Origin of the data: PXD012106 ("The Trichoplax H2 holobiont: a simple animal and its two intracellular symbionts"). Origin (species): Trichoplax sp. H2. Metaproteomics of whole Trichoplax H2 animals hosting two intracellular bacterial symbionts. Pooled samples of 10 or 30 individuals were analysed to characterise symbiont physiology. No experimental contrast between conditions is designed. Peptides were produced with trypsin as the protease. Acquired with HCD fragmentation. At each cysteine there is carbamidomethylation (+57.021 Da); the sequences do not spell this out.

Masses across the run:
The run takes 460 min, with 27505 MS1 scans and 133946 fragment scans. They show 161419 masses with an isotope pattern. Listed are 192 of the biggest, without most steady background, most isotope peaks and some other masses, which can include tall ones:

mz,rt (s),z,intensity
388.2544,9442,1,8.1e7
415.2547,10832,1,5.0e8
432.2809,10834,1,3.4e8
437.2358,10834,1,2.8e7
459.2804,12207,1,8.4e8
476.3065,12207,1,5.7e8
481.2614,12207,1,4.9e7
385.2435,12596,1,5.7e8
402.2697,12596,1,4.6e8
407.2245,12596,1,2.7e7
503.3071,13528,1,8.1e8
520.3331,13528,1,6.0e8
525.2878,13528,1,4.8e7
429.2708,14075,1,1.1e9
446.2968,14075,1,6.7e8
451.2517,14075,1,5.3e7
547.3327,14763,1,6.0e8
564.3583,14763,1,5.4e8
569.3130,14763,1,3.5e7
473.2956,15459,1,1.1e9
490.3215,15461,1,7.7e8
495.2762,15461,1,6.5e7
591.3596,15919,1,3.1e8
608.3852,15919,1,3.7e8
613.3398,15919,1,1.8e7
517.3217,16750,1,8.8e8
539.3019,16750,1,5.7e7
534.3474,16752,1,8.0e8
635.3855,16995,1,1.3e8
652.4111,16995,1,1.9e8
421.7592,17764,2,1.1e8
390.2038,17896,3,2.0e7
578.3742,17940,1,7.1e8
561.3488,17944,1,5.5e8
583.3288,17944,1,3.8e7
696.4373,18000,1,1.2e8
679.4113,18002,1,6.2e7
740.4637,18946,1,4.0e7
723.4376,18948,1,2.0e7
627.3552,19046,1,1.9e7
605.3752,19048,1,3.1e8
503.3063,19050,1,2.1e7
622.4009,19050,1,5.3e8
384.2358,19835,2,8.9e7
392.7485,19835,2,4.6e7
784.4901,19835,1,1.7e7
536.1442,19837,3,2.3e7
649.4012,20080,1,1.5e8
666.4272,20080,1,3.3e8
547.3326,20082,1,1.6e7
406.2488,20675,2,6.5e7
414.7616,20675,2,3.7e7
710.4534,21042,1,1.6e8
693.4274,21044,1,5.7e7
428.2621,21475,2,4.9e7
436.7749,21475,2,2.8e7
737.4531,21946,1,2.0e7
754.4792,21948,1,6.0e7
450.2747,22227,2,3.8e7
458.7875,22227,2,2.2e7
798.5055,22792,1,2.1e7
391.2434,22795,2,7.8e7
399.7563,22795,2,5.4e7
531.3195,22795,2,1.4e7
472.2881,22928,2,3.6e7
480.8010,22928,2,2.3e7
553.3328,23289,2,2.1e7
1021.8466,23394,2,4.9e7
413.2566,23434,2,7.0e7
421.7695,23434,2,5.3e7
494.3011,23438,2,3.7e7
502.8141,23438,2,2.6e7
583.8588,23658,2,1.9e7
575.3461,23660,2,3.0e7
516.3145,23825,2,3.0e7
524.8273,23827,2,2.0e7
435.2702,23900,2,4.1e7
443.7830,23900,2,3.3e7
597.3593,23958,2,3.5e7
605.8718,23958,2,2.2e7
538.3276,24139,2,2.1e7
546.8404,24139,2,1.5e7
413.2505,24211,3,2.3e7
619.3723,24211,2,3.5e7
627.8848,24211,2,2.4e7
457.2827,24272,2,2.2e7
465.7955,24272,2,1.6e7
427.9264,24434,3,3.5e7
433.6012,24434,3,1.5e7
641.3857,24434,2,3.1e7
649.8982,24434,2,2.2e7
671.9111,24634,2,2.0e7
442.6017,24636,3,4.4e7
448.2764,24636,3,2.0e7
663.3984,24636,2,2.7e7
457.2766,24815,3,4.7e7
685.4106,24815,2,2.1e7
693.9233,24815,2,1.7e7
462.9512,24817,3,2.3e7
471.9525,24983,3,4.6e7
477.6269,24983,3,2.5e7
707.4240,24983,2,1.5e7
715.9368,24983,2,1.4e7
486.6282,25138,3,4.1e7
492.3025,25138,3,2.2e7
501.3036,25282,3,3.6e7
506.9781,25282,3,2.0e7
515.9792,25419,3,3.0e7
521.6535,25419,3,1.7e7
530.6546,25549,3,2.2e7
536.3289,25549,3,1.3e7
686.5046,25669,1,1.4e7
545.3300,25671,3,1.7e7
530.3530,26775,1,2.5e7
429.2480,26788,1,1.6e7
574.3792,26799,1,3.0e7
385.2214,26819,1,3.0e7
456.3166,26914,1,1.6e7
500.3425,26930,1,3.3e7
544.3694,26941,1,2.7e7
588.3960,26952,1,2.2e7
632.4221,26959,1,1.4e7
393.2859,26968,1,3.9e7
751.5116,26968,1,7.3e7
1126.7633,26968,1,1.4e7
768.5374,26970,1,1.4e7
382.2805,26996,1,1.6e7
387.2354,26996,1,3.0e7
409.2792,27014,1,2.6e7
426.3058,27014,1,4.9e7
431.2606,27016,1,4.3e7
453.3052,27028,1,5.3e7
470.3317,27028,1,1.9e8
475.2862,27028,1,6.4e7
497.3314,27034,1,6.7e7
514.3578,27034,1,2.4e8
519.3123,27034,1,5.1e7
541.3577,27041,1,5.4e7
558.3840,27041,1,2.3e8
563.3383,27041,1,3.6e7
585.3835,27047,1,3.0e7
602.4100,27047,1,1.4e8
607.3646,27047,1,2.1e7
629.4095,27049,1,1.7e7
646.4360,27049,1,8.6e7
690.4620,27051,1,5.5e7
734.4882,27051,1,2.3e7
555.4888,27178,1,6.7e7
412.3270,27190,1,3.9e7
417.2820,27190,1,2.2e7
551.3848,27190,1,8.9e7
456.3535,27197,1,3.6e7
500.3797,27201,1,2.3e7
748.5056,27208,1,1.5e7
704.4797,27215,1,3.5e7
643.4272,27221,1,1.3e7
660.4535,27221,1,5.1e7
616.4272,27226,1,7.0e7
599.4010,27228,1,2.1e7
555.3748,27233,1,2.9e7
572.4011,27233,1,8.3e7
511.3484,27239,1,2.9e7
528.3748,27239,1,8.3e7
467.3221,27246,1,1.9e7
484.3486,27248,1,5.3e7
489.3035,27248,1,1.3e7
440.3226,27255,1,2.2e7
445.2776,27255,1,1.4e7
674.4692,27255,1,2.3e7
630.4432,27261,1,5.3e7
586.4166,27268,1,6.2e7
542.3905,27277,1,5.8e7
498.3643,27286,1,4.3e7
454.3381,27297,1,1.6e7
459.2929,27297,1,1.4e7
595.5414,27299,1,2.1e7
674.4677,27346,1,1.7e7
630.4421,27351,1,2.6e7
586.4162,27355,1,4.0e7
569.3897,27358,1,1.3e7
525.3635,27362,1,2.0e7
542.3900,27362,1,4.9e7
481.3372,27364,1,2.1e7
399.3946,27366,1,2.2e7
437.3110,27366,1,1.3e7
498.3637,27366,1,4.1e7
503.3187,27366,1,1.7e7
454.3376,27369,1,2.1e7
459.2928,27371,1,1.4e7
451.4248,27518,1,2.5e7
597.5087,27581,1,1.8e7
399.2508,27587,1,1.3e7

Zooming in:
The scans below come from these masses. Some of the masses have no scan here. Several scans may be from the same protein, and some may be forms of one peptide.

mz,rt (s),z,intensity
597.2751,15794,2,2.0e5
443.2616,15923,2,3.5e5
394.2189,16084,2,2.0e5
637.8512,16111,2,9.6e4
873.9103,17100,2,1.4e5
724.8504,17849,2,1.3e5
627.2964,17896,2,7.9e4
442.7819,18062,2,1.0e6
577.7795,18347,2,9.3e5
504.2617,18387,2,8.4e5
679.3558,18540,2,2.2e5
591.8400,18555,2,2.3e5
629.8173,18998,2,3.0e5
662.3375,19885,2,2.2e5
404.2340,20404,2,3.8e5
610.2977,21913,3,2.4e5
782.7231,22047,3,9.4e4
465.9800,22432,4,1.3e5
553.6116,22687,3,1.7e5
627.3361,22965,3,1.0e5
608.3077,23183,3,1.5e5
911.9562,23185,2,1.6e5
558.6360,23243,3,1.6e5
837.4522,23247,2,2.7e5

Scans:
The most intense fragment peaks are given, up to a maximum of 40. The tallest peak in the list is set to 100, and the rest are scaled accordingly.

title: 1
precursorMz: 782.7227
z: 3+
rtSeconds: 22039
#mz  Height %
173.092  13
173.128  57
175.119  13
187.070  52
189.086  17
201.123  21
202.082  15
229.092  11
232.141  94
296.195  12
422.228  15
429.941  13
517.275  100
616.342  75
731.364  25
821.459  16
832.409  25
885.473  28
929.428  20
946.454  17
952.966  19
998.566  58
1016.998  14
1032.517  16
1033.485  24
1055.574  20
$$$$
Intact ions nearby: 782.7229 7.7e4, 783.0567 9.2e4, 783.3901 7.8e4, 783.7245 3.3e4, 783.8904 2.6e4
Leading candidate: TSLAARVDALGEESNTDVGIDGR [99%]
Assigned peaks: y5 at 517.275 | y2 at 232.141 | y6 at 616.342 | b10 at 998.566 | internal SL-CO at 173.128 | internal DA at 187.070 | b9 at 885.473 | y8 at 832.409 | y7 at 731.364 | y10 at 1033.485 | internal SL at 201.123 | b11 at 1055.574 | y9-NH3 at 929.428 | b2 at 189.086 | y9 at 946.454 | internal SN at 202.082 | y1 at 175.119

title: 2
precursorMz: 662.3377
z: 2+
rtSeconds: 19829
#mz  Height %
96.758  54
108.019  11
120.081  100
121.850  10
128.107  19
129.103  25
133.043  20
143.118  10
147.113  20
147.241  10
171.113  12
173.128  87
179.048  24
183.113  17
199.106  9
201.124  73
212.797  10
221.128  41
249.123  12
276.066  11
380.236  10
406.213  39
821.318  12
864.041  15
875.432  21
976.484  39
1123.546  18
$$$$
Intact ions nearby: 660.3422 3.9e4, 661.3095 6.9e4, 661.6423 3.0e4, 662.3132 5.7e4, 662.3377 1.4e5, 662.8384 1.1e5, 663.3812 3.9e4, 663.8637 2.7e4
Leading candidate: VTFTDEEILEK [90%]
Assigned peaks: F immonium at 120.081 | a2 at 173.128 | b2 at 201.124 | internal TF-CO at 221.128 | y8 at 976.484 | y1-H2O at 129.103 | y7 at 875.432 | y1 at 147.113 | y9 at 1123.546 | b2-H2O at 183.113 | internal TF at 249.123

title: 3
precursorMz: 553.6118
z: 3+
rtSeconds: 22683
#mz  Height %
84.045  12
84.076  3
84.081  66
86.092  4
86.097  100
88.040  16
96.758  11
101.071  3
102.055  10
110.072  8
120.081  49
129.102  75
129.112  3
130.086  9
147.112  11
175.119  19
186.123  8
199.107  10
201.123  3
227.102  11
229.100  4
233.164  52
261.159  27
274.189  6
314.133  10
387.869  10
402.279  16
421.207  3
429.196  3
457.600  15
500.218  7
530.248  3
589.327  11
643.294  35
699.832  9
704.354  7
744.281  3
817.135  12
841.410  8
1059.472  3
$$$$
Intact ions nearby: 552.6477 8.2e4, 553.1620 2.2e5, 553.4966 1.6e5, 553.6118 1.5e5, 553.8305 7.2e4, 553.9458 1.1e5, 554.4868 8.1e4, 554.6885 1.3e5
Leading candidate: LFLPESMHDSVVER [99%]
Assigned peaks: L/I immonium at 86.097 | a2 at 233.164 | F immonium at 120.081 | y11^2 at 643.294 | b2 at 261.159 | y1 at 175.119 | D immonium at 88.040 | E-H2O immonium at 84.045 | y5 at 589.327 | internal PE at 227.102 | E immonium at 102.055 | internal PE-CO at 199.107 | internal PES at 314.133 | y12^2 at 699.832 | y7 at 841.410 | H immonium at 110.072 | y6 at 704.354 | y7^2 at 421.207 | y11^3 at 429.196 | y9 at 1059.472 | y9^2 at 530.248 | R immonium at 129.112

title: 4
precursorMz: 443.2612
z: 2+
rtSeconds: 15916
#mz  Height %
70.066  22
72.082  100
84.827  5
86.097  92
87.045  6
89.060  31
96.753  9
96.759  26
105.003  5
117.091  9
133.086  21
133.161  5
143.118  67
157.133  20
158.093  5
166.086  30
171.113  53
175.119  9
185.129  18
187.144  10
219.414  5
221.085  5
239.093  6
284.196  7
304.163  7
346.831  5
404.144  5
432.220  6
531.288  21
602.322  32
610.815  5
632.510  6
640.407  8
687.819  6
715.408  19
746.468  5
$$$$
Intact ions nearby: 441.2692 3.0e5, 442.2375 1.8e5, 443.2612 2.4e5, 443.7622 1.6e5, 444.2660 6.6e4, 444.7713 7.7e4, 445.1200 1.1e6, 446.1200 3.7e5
Leading candidate: VALAVQER [99%]
Assigned peaks: V immonium at 72.082 | L/I immonium at 86.097 | a2 at 143.118 | b2 at 171.113 | y5 at 602.322 | y4 at 531.288 | internal AL-CO at 157.133 | y6 at 715.408 | internal AL at 185.129 | y1 at 175.119 | y2 at 304.163 | b3 at 284.196 | y3 at 432.220 | y1-NH3 at 158.093

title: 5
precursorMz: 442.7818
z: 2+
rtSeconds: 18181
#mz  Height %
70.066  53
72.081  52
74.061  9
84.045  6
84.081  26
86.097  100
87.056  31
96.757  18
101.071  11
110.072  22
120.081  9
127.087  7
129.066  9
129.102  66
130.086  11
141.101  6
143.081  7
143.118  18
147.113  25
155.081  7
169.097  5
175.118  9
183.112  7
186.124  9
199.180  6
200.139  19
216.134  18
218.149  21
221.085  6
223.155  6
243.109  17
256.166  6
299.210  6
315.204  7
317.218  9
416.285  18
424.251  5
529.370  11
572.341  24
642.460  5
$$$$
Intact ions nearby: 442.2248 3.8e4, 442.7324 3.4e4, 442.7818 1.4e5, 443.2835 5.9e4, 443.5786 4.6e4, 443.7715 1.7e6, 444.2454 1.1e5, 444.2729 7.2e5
Leading candidate: AGNLIVVAK [99%]
Assigned peaks: L/I immonium at 86.097 | y1-H2O at 129.102 | V immonium at 72.081 | N immonium at 87.056 | K-NH3 immonium at 84.081 | y1 at 147.113 | y2 at 218.149 | y2-H2O at 200.139 | y4 at 416.285 | b3 at 243.109 | y1-NH3 at 130.086 | y5 at 529.370 | a2 at 101.071 | b2 at 129.066 | y3 at 317.218 | y3-H2O at 299.210 | y6 at 642.460

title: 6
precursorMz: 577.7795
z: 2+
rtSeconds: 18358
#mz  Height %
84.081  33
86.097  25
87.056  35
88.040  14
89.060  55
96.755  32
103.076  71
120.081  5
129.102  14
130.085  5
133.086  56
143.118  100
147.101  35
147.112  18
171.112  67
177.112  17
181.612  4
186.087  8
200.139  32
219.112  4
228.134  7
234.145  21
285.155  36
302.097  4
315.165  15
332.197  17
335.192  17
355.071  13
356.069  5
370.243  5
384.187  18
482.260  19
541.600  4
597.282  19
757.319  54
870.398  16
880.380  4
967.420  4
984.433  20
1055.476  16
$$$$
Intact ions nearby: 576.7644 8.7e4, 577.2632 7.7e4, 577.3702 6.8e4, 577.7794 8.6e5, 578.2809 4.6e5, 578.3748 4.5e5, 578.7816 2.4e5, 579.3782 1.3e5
Leading candidate: VANLCDFTSK [99%]
Assigned peaks: a2 at 143.118 | b2 at 171.112 | y6 at 757.319 | b3 at 285.155 | N immonium at 87.056 | K-NH3 immonium at 84.081 | internal NL-CO at 200.139 | L/I immonium at 86.097 | y2 at 234.145 | y8 at 984.433 | y5 at 597.282 | y4 at 482.260 | y1 at 147.112 | y3 at 335.192 | y7 at 870.398 | y9 at 1055.476 | D immonium at 88.040 | y1-H2O at 129.102 | internal AN at 186.087 | internal NL at 228.134 | F immonium at 120.081 | y1-NH3 at 130.085 | y8-NH3 at 967.420

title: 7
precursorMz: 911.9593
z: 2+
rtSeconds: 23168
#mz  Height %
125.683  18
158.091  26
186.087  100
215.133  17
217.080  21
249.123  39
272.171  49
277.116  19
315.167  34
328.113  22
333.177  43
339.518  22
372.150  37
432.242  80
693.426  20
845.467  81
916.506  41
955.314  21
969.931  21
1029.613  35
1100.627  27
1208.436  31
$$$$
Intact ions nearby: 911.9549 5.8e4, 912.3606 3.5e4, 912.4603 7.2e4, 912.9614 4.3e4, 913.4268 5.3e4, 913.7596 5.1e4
Leading candidate: FEDTTEALAAATAVVEGK [90%]
Assigned peaks: y9 at 845.467 | y4 at 432.242 | y3 at 333.177 | y10 at 916.506 | a2 at 249.123 | y3-H2O at 315.167 | y12 at 1100.627 | internal DT at 217.080 | b2 at 277.116

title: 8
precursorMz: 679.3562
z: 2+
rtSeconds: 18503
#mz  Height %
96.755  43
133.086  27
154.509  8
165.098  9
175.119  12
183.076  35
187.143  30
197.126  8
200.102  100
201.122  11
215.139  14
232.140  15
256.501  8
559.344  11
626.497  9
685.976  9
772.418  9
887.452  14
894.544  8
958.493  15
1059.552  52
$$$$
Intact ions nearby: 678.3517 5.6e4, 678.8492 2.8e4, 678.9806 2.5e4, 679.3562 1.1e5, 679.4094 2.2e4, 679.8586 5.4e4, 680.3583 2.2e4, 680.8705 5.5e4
Leading candidate: AQVTADAILQDGR [99%]
Assigned peaks: b2 at 200.102 | b2-NH3 at 183.076 | y2 at 232.140 | y9 at 958.493 | y8 at 887.452 | y1 at 175.119 | internal VT at 201.122

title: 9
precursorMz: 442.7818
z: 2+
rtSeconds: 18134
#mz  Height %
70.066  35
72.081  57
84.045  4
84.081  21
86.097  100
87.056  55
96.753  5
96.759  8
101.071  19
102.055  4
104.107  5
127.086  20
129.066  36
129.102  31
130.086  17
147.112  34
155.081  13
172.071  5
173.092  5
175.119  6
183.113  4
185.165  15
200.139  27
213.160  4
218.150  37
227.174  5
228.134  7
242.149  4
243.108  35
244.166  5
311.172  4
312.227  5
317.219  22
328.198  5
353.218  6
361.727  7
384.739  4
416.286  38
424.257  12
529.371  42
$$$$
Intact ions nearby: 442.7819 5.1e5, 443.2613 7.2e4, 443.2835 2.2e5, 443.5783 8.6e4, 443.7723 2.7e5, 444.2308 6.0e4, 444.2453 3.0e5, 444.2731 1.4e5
The same precursor as scan 5. Shared peaks include scan 5's b2, b3, y1, y2, y3, y4 and y5.
Leading candidate: AGNLIVVAK [99%]
Assigned peaks: L/I immonium at 86.097 | V immonium at 72.081 | N immonium at 87.056 | y5 at 529.371 | y4 at 416.286 | y2 at 218.150 | b2 at 129.066 | b3 at 243.108 | y1 at 147.112 | y1-H2O at 129.102 | y2-H2O at 200.139 | y3 at 317.219 | K-NH3 immonium at 84.081 | a2 at 101.071 | y1-NH3 at 130.086 | internal IV-CO at 185.165 | internal NL at 228.134 | internal GN at 172.071 | internal LI at 227.174 | internal IVV at 312.227 | internal IV at 213.160

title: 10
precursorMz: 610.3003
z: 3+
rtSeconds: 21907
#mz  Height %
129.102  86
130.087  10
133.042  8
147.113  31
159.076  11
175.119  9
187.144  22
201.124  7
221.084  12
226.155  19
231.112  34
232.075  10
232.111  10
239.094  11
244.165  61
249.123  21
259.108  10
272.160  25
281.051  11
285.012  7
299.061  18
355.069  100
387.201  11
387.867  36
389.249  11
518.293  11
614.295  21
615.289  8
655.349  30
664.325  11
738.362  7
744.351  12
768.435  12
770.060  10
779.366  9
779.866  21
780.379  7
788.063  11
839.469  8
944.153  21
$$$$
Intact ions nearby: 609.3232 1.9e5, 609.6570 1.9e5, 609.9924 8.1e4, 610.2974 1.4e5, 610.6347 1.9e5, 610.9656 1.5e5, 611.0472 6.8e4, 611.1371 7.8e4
Leading candidate: TGIACVCNNAIHELTR [99%]
Assigned peaks: a3 at 244.165 | y5 at 655.349 | b3 at 272.160 | y10^2 at 614.295 | y6 at 768.435 | b2 at 159.076 | y3 at 389.249 | y4 at 518.293 | y1 at 175.119 | y13^2 at 779.366 | C(cam) immonium at 133.042 | y7 at 839.469

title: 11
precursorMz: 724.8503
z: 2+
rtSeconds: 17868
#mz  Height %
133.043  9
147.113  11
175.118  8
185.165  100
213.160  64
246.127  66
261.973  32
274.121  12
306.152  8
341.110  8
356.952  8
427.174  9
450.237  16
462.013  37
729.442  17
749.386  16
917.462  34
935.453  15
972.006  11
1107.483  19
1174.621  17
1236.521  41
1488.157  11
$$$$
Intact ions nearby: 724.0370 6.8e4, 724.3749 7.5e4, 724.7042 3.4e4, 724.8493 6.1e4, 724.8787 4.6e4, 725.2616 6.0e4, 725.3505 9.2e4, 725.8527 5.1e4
Leading candidate: LVEGDGEADITAMK [90%]
Assigned peaks: a2 at 185.165 | b2 at 213.160 | y7 at 749.386 | y4 at 450.237 | y9 at 935.453 | y1 at 147.113

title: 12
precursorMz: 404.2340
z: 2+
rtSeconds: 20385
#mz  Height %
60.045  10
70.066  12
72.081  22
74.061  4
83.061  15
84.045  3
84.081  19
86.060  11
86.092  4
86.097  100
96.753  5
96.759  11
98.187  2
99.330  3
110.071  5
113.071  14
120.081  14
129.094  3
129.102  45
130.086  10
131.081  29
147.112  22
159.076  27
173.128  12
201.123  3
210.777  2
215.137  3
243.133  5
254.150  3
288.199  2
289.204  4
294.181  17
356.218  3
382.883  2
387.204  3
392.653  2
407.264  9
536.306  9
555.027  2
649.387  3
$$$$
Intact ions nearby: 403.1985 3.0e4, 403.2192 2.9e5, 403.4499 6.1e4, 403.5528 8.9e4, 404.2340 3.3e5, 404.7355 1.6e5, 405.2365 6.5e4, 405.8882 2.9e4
Leading candidate: ASIELFK [99%]
Assigned peaks: L/I immonium at 86.097 | y1-H2O at 129.102 | a2 at 131.081 | b2 at 159.076 | y1 at 147.112 | K-NH3 immonium at 84.081 | y2 at 294.181 | F immonium at 120.081 | internal SI-CO at 173.128 | y1-NH3 at 130.086 | S immonium at 60.045 | y3 at 407.264 | y4 at 536.306 | internal IE at 243.133 | internal SI at 201.123 | E-H2O immonium at 84.045 | internal IE-CO at 215.137 | b3-H2O at 254.150 | internal IEL at 356.218 | y5 at 649.387

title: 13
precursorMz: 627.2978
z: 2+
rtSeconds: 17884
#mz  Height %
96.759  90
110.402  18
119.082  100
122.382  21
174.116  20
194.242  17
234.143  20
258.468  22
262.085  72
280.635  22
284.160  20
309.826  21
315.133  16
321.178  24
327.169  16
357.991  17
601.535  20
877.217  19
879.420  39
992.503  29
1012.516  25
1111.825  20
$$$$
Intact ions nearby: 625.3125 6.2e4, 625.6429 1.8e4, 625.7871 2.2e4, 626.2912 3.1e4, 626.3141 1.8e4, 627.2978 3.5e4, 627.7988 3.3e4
Leading candidate: TCIENMALSSK [90%]
Assigned peaks: b2 at 262.085 | y8 at 879.420 | y9 at 992.503 | y3 at 321.178 | y2 at 234.143

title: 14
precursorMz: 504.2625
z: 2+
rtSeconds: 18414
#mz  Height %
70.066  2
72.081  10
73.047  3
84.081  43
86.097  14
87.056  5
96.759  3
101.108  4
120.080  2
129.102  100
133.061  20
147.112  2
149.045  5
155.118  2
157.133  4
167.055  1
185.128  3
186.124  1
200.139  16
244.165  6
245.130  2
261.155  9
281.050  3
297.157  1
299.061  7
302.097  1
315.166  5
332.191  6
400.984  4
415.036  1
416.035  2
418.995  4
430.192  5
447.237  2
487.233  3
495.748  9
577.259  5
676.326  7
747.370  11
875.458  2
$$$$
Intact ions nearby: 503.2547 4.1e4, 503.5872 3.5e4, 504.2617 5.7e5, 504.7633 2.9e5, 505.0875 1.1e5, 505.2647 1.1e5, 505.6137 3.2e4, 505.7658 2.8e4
Leading candidate: no reliable match

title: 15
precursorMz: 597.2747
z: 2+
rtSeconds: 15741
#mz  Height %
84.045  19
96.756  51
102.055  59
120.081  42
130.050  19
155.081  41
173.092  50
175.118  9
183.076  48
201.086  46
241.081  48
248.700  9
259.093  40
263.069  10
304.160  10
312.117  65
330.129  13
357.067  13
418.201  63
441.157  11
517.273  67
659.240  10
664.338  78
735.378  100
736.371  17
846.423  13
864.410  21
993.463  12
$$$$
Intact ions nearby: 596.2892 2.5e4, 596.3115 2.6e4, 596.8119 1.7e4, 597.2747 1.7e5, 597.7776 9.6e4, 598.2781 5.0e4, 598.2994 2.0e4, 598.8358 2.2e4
Leading candidate: EAEEAFVNER [99%]
Assigned peaks: y6 at 735.378 | y5 at 664.338 | y4 at 517.273 | b3-H2O at 312.117 | y3 at 418.201 | a1 at 102.055 | a2 at 173.092 | b2-H2O at 183.076 | internal EE-H2O at 241.081 | b2 at 201.086 | F immonium at 120.081 | internal EE at 259.093 | y7 at 864.410 | E-H2O immonium at 84.045 | b3 at 330.129 | y8 at 993.463 | b4-H2O at 441.157 | y2 at 304.160 | y1 at 175.118

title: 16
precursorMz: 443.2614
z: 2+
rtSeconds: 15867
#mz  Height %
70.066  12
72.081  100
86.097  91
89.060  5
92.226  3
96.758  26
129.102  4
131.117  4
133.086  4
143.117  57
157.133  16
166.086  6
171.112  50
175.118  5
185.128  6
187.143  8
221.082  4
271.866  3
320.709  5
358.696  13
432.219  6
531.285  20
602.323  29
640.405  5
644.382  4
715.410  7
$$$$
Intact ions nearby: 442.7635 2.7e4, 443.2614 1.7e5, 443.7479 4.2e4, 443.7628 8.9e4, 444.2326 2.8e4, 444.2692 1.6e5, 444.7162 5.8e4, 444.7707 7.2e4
The same precursor as scan 4. Shared peaks include that scan's b2, y1, y3, y4, y5 and y6.
Leading candidate: VALAVQER [98%]
Assigned peaks: V immonium at 72.081 | L/I immonium at 86.097 | a2 at 143.117 | b2 at 171.112 | y5 at 602.323 | y4 at 531.285 | internal AL-CO at 157.133 | y6 at 715.410 | y3 at 432.219 | internal AL at 185.128 | y1 at 175.118

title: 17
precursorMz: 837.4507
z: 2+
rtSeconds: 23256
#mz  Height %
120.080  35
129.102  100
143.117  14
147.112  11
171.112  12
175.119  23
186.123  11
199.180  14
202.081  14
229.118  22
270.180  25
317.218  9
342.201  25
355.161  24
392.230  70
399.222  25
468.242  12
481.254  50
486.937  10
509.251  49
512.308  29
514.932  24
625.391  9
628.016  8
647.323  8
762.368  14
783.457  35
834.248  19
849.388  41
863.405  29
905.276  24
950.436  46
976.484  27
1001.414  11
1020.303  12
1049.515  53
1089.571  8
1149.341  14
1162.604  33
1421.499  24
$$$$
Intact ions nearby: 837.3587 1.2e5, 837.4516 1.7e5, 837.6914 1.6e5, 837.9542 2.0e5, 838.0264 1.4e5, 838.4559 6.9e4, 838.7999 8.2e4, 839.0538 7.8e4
Leading candidate: GIVELLVTSDNSEGIK [99%]
Assigned peaks: y1-H2O at 129.102 | y10 at 1049.515 | y9 at 950.436 | y8 at 849.388 | y11 at 1162.604 | b5 at 512.308 | internal IVE at 342.201 | b4 at 399.222 | b3 at 270.180 | a2 at 143.117 | y7 at 762.368 | b2 at 171.112 | y1 at 147.112 | b6 at 625.391 | y3 at 317.218

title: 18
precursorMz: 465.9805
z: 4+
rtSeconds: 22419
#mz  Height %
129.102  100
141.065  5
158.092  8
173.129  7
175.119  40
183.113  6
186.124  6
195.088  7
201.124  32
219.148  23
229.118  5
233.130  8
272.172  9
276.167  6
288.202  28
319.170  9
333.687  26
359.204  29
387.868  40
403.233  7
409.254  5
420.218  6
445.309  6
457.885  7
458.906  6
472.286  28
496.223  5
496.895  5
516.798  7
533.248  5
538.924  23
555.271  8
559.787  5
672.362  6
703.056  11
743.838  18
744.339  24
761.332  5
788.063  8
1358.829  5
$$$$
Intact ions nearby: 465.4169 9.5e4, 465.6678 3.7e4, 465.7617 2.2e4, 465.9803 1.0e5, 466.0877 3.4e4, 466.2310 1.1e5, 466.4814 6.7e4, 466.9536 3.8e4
Leading candidate: VFKDFDRDGDGHISPR [99%]
Assigned peaks: y1 at 175.119 | y3 at 359.204 | y4 at 472.286 | y6^2 at 333.687 | y13^2 13C at 744.339 | a2 at 219.148 | y14^3 at 538.924 | y13^2 at 743.838 | y2 at 272.172 | b5^2 at 319.170 | y1-NH3 at 158.092 | y10^2 at 555.271 | y12^3 at 457.885 | y13^3 at 496.223

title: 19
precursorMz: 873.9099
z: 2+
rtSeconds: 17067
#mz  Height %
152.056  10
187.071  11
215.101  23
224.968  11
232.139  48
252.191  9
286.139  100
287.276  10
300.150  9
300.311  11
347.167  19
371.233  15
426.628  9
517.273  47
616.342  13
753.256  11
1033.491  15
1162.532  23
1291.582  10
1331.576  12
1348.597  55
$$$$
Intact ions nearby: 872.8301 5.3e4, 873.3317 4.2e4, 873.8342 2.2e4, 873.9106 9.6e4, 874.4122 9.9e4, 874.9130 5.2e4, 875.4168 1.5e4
Relative to scan 1, this peptide measures about 599.34 Da lighter. Recurring here: scan 1's y2, y5, y6 and y10. Moved by the same mass: scan 1's b9 to 286.139 (b3 here).
Leading candidate: VDALGEESNTDVGIDGR [99%]
Assigned peaks: b3 at 286.139 | y13 at 1348.597 | y2 at 232.139 | y5 at 517.273 | b2 at 215.101 | y11 at 1162.532 | y3 at 347.167 | y10 at 1033.491 | y6 at 616.342 | y13-NH3 at 1331.576 | internal DA at 187.071 | y12 at 1291.582

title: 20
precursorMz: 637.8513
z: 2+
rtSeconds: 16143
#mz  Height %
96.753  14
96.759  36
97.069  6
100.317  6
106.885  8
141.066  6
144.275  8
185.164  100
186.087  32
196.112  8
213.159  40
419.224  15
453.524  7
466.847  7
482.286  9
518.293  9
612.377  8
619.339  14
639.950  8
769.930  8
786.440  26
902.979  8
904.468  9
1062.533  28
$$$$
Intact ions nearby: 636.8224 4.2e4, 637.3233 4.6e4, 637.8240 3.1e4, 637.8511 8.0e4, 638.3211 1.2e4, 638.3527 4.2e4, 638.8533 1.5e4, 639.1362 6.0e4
Leading candidate: VLGTGEVTVGQSK [90%]
Assigned peaks: a2 at 185.164 | b2 at 213.159 | internal GQ at 186.087 | y11 at 1062.533 | y4 at 419.224 | y6 at 619.339 | y5 at 518.293 | y9 at 904.468

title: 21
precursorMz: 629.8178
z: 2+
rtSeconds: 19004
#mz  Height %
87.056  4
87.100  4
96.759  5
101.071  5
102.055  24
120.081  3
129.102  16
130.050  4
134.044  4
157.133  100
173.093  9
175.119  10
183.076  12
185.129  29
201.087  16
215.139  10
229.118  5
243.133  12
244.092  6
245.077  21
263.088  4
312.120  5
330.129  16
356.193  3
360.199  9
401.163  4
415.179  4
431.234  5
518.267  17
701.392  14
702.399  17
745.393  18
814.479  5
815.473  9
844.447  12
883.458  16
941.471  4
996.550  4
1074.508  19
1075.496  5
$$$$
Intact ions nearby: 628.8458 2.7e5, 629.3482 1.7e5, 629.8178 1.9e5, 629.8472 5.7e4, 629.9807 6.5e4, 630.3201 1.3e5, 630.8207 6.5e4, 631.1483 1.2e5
Leading candidate: AIDDVVRNIED [99%]
Assigned peaks: a2 at 157.133 | b2 at 185.129 | E immonium at 102.055 | y2-H2O at 245.077 | y9 at 1074.508 | y6 at 745.393 | b8 at 883.458 | internal DDV at 330.129 | internal IE at 243.133 | y7 at 844.447 | internal IE-CO at 215.139 | internal ID at 229.118 | y8-H2O at 941.471 | N immonium at 87.056 | y1 at 134.044 | b9 at 996.550 | b4 at 415.179 | y2 at 263.088

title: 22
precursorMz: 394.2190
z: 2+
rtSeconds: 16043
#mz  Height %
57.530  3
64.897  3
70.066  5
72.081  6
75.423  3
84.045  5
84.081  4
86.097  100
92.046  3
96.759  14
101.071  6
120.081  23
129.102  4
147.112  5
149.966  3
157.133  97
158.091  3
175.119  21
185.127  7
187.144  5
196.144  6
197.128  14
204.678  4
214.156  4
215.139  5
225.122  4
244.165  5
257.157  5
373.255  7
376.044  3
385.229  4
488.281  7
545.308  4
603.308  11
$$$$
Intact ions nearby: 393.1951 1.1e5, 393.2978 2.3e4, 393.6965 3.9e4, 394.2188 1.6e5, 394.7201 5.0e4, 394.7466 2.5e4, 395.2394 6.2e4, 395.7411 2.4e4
Compared with scan 21, this peptide measures about 471.20 Da lighter. Recurring here: that scan's b2. Shifted by that mass: that scan's y7 to 373.255 (y3 here), y9 to 603.308 (y5 here).
Leading candidate: AIDDVVR [90%]
Assigned peaks: L/I immonium at 86.097 | a2 at 157.133 | y1 at 175.119 | y5 at 603.308 | y4 at 488.281 | b2 at 185.127 | y3 at 373.255 | V immonium at 72.081 | y2-NH3 at 257.157 | y1-NH3 at 158.091

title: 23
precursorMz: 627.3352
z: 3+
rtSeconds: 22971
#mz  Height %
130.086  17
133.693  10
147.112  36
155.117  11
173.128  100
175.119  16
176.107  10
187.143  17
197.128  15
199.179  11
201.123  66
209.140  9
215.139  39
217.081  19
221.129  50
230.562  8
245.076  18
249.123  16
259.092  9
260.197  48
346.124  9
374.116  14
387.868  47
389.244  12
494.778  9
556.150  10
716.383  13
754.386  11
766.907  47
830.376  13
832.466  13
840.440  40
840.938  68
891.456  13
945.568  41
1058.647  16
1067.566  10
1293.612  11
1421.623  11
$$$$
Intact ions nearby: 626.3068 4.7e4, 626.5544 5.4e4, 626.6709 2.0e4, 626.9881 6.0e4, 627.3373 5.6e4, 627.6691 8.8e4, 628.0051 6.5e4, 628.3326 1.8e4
Leading candidate: VTFTDEEILEKSVELK [99%]
Assigned peaks: a2 at 173.128 | y14^2 13C at 840.938 | b2 at 201.123 | internal TF-CO at 221.129 | y2 at 260.197 | y13^2 at 766.907 | y8 at 945.568 | y14^2 at 840.440 | y1 at 147.112 | internal TD at 217.081 | internal DE at 245.076 | y1-NH3 at 130.086 | y9 at 1058.647 | internal TF at 249.123 | internal DEE at 374.116 | y12^2 at 716.383 | internal TDE at 346.124 | internal EE at 259.092

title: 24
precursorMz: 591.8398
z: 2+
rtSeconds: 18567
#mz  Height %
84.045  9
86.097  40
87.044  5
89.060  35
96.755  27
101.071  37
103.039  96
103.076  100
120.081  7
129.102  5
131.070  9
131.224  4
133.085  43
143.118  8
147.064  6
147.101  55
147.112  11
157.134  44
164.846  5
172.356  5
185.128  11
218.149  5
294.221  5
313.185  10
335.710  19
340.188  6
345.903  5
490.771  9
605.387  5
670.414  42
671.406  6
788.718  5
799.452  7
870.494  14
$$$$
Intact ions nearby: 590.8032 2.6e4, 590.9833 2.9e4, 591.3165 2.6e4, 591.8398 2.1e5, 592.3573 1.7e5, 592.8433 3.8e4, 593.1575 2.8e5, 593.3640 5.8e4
Leading candidate: ALQAEPIEIAK [99%]
Assigned peaks: a2 at 157.134 | y6 at 670.414 | L/I immonium at 86.097 | Q immonium at 101.071 | y6^2 at 335.710 | y8 at 870.494 | b2 at 185.128 | y1 at 147.112 | b3 at 313.185 | y9-H2O^2 at 490.771 | E-H2O immonium at 84.045 | y7 at 799.452 | internal EPI at 340.188 | y1-H2O at 129.102 | y2 at 218.149

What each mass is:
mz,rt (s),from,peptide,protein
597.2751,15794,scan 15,EAEEAFVNER,Clathrin light chain (B3RNA5)
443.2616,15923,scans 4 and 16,VALAVQER,aldehyde dehydrogenase (NAD(+)) (B3RRD4)
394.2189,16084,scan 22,AIDDVVR,Aspartate aminotransferase (B3SB31)
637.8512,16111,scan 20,VLGTGEVTVGQSK,DJ-1/PfpI domain-containing protein (B3S2W2)
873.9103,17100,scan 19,VDALGEESNTDVGIDGR,Nucleolar protein 58 (B3S885)
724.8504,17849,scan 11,LVEGDGEADITAMK,Class II aldolase/adducin N-terminal domain-containing protein (B3S6Q8)
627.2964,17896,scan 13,TCIENMALSSK,Ras-GAP domain-containing protein (B3RR54)
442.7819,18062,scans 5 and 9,AGNLIVVAK,Aspartate aminotransferase (B3SB31)
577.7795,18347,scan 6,VANLCDFTSK,Clathrin light chain (B3RNA5)
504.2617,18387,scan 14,unknown,-
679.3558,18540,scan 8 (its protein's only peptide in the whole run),AQVTADAILQDGR,SCP domain-containing protein (B3SDH8) (rests on one peptide)
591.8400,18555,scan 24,ALQAEPIEIAK,Ras-GAP domain-containing protein (B3RR54)
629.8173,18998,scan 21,AIDDVVRNIED,Aspartate aminotransferase (B3SB31)
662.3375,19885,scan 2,VTFTDEEILEK,Ras-GAP domain-containing protein (B3RR54)
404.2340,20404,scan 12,ASIELFK,aldehyde dehydrogenase (NAD(+)) (B3RRD4)
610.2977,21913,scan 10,TGIACVCNNAIHELTR,Nucleolar protein 58 (B3S885)
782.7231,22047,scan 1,TSLAARVDALGEESNTDVGIDGR,Nucleolar protein 58 (B3S885)
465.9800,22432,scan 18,VFKDFDRDGDGHISPR,glycerol-3-phosphate dehydrogenase (B3S890)
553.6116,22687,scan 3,LFLPESMHDSVVER,aldehyde dehydrogenase (NAD(+)) (B3RRD4)
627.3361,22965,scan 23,VTFTDEEILEKSVELK,Ras-GAP domain-containing protein (B3RR54)
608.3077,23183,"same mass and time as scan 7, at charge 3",FEDTTEALAAATAVVEGK,Nucleolar protein 58 (B3S885)
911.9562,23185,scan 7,FEDTTEALAAATAVVEGK,Nucleolar protein 58 (B3S885)
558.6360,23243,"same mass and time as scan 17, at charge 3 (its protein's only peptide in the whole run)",GIVELLVTSDNSEGIK,Uncharacterized protein (B3RU74) (rests on one peptide)
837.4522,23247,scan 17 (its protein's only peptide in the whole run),GIVELLVTSDNSEGIK,Uncharacterized protein (B3RU74) (rests on one peptide)

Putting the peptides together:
- Scans 1, 7, 10 and 19: 4 peptides of Nucleolar protein 58 (TRIADDRAFT_30778, B3S885, Trichoplax adhaerens). These scans cover residues 50-67, 103-118 and 367-389 of its 464 residues.
- Scans 2, 13, 23 and 24: 4 peptides of Ras-GAP domain-containing protein (TRIADDRAFT_37304, B3RR54, Trichoplax adhaerens). These scans cover residues 146-161, 439-449 and 1495-1505 of its 1612 residues.
- Scans 3, 4, 12 and 16: 3 peptides of aldehyde dehydrogenase (NAD(+)) (TRIADDRAFT_35608, B3RRD4, Trichoplax adhaerens). These scans cover residues 251-258, 305-318 and 345-351 of its 508 residues.
- Scans 5, 9, 21 and 22: 3 peptides of Aspartate aminotransferase (TRIADDRAFT_51058, B3SB31, Trichoplax adhaerens). These scans cover residues 263-271 and 399-409 of its 409 residues.
- Scans 6 and 15: 2 peptides of Clathrin light chain (TRIADDRAFT_63622, B3RNA5, Trichoplax adhaerens). These scans cover residues 115-124 and 136-145 of its 180 residues.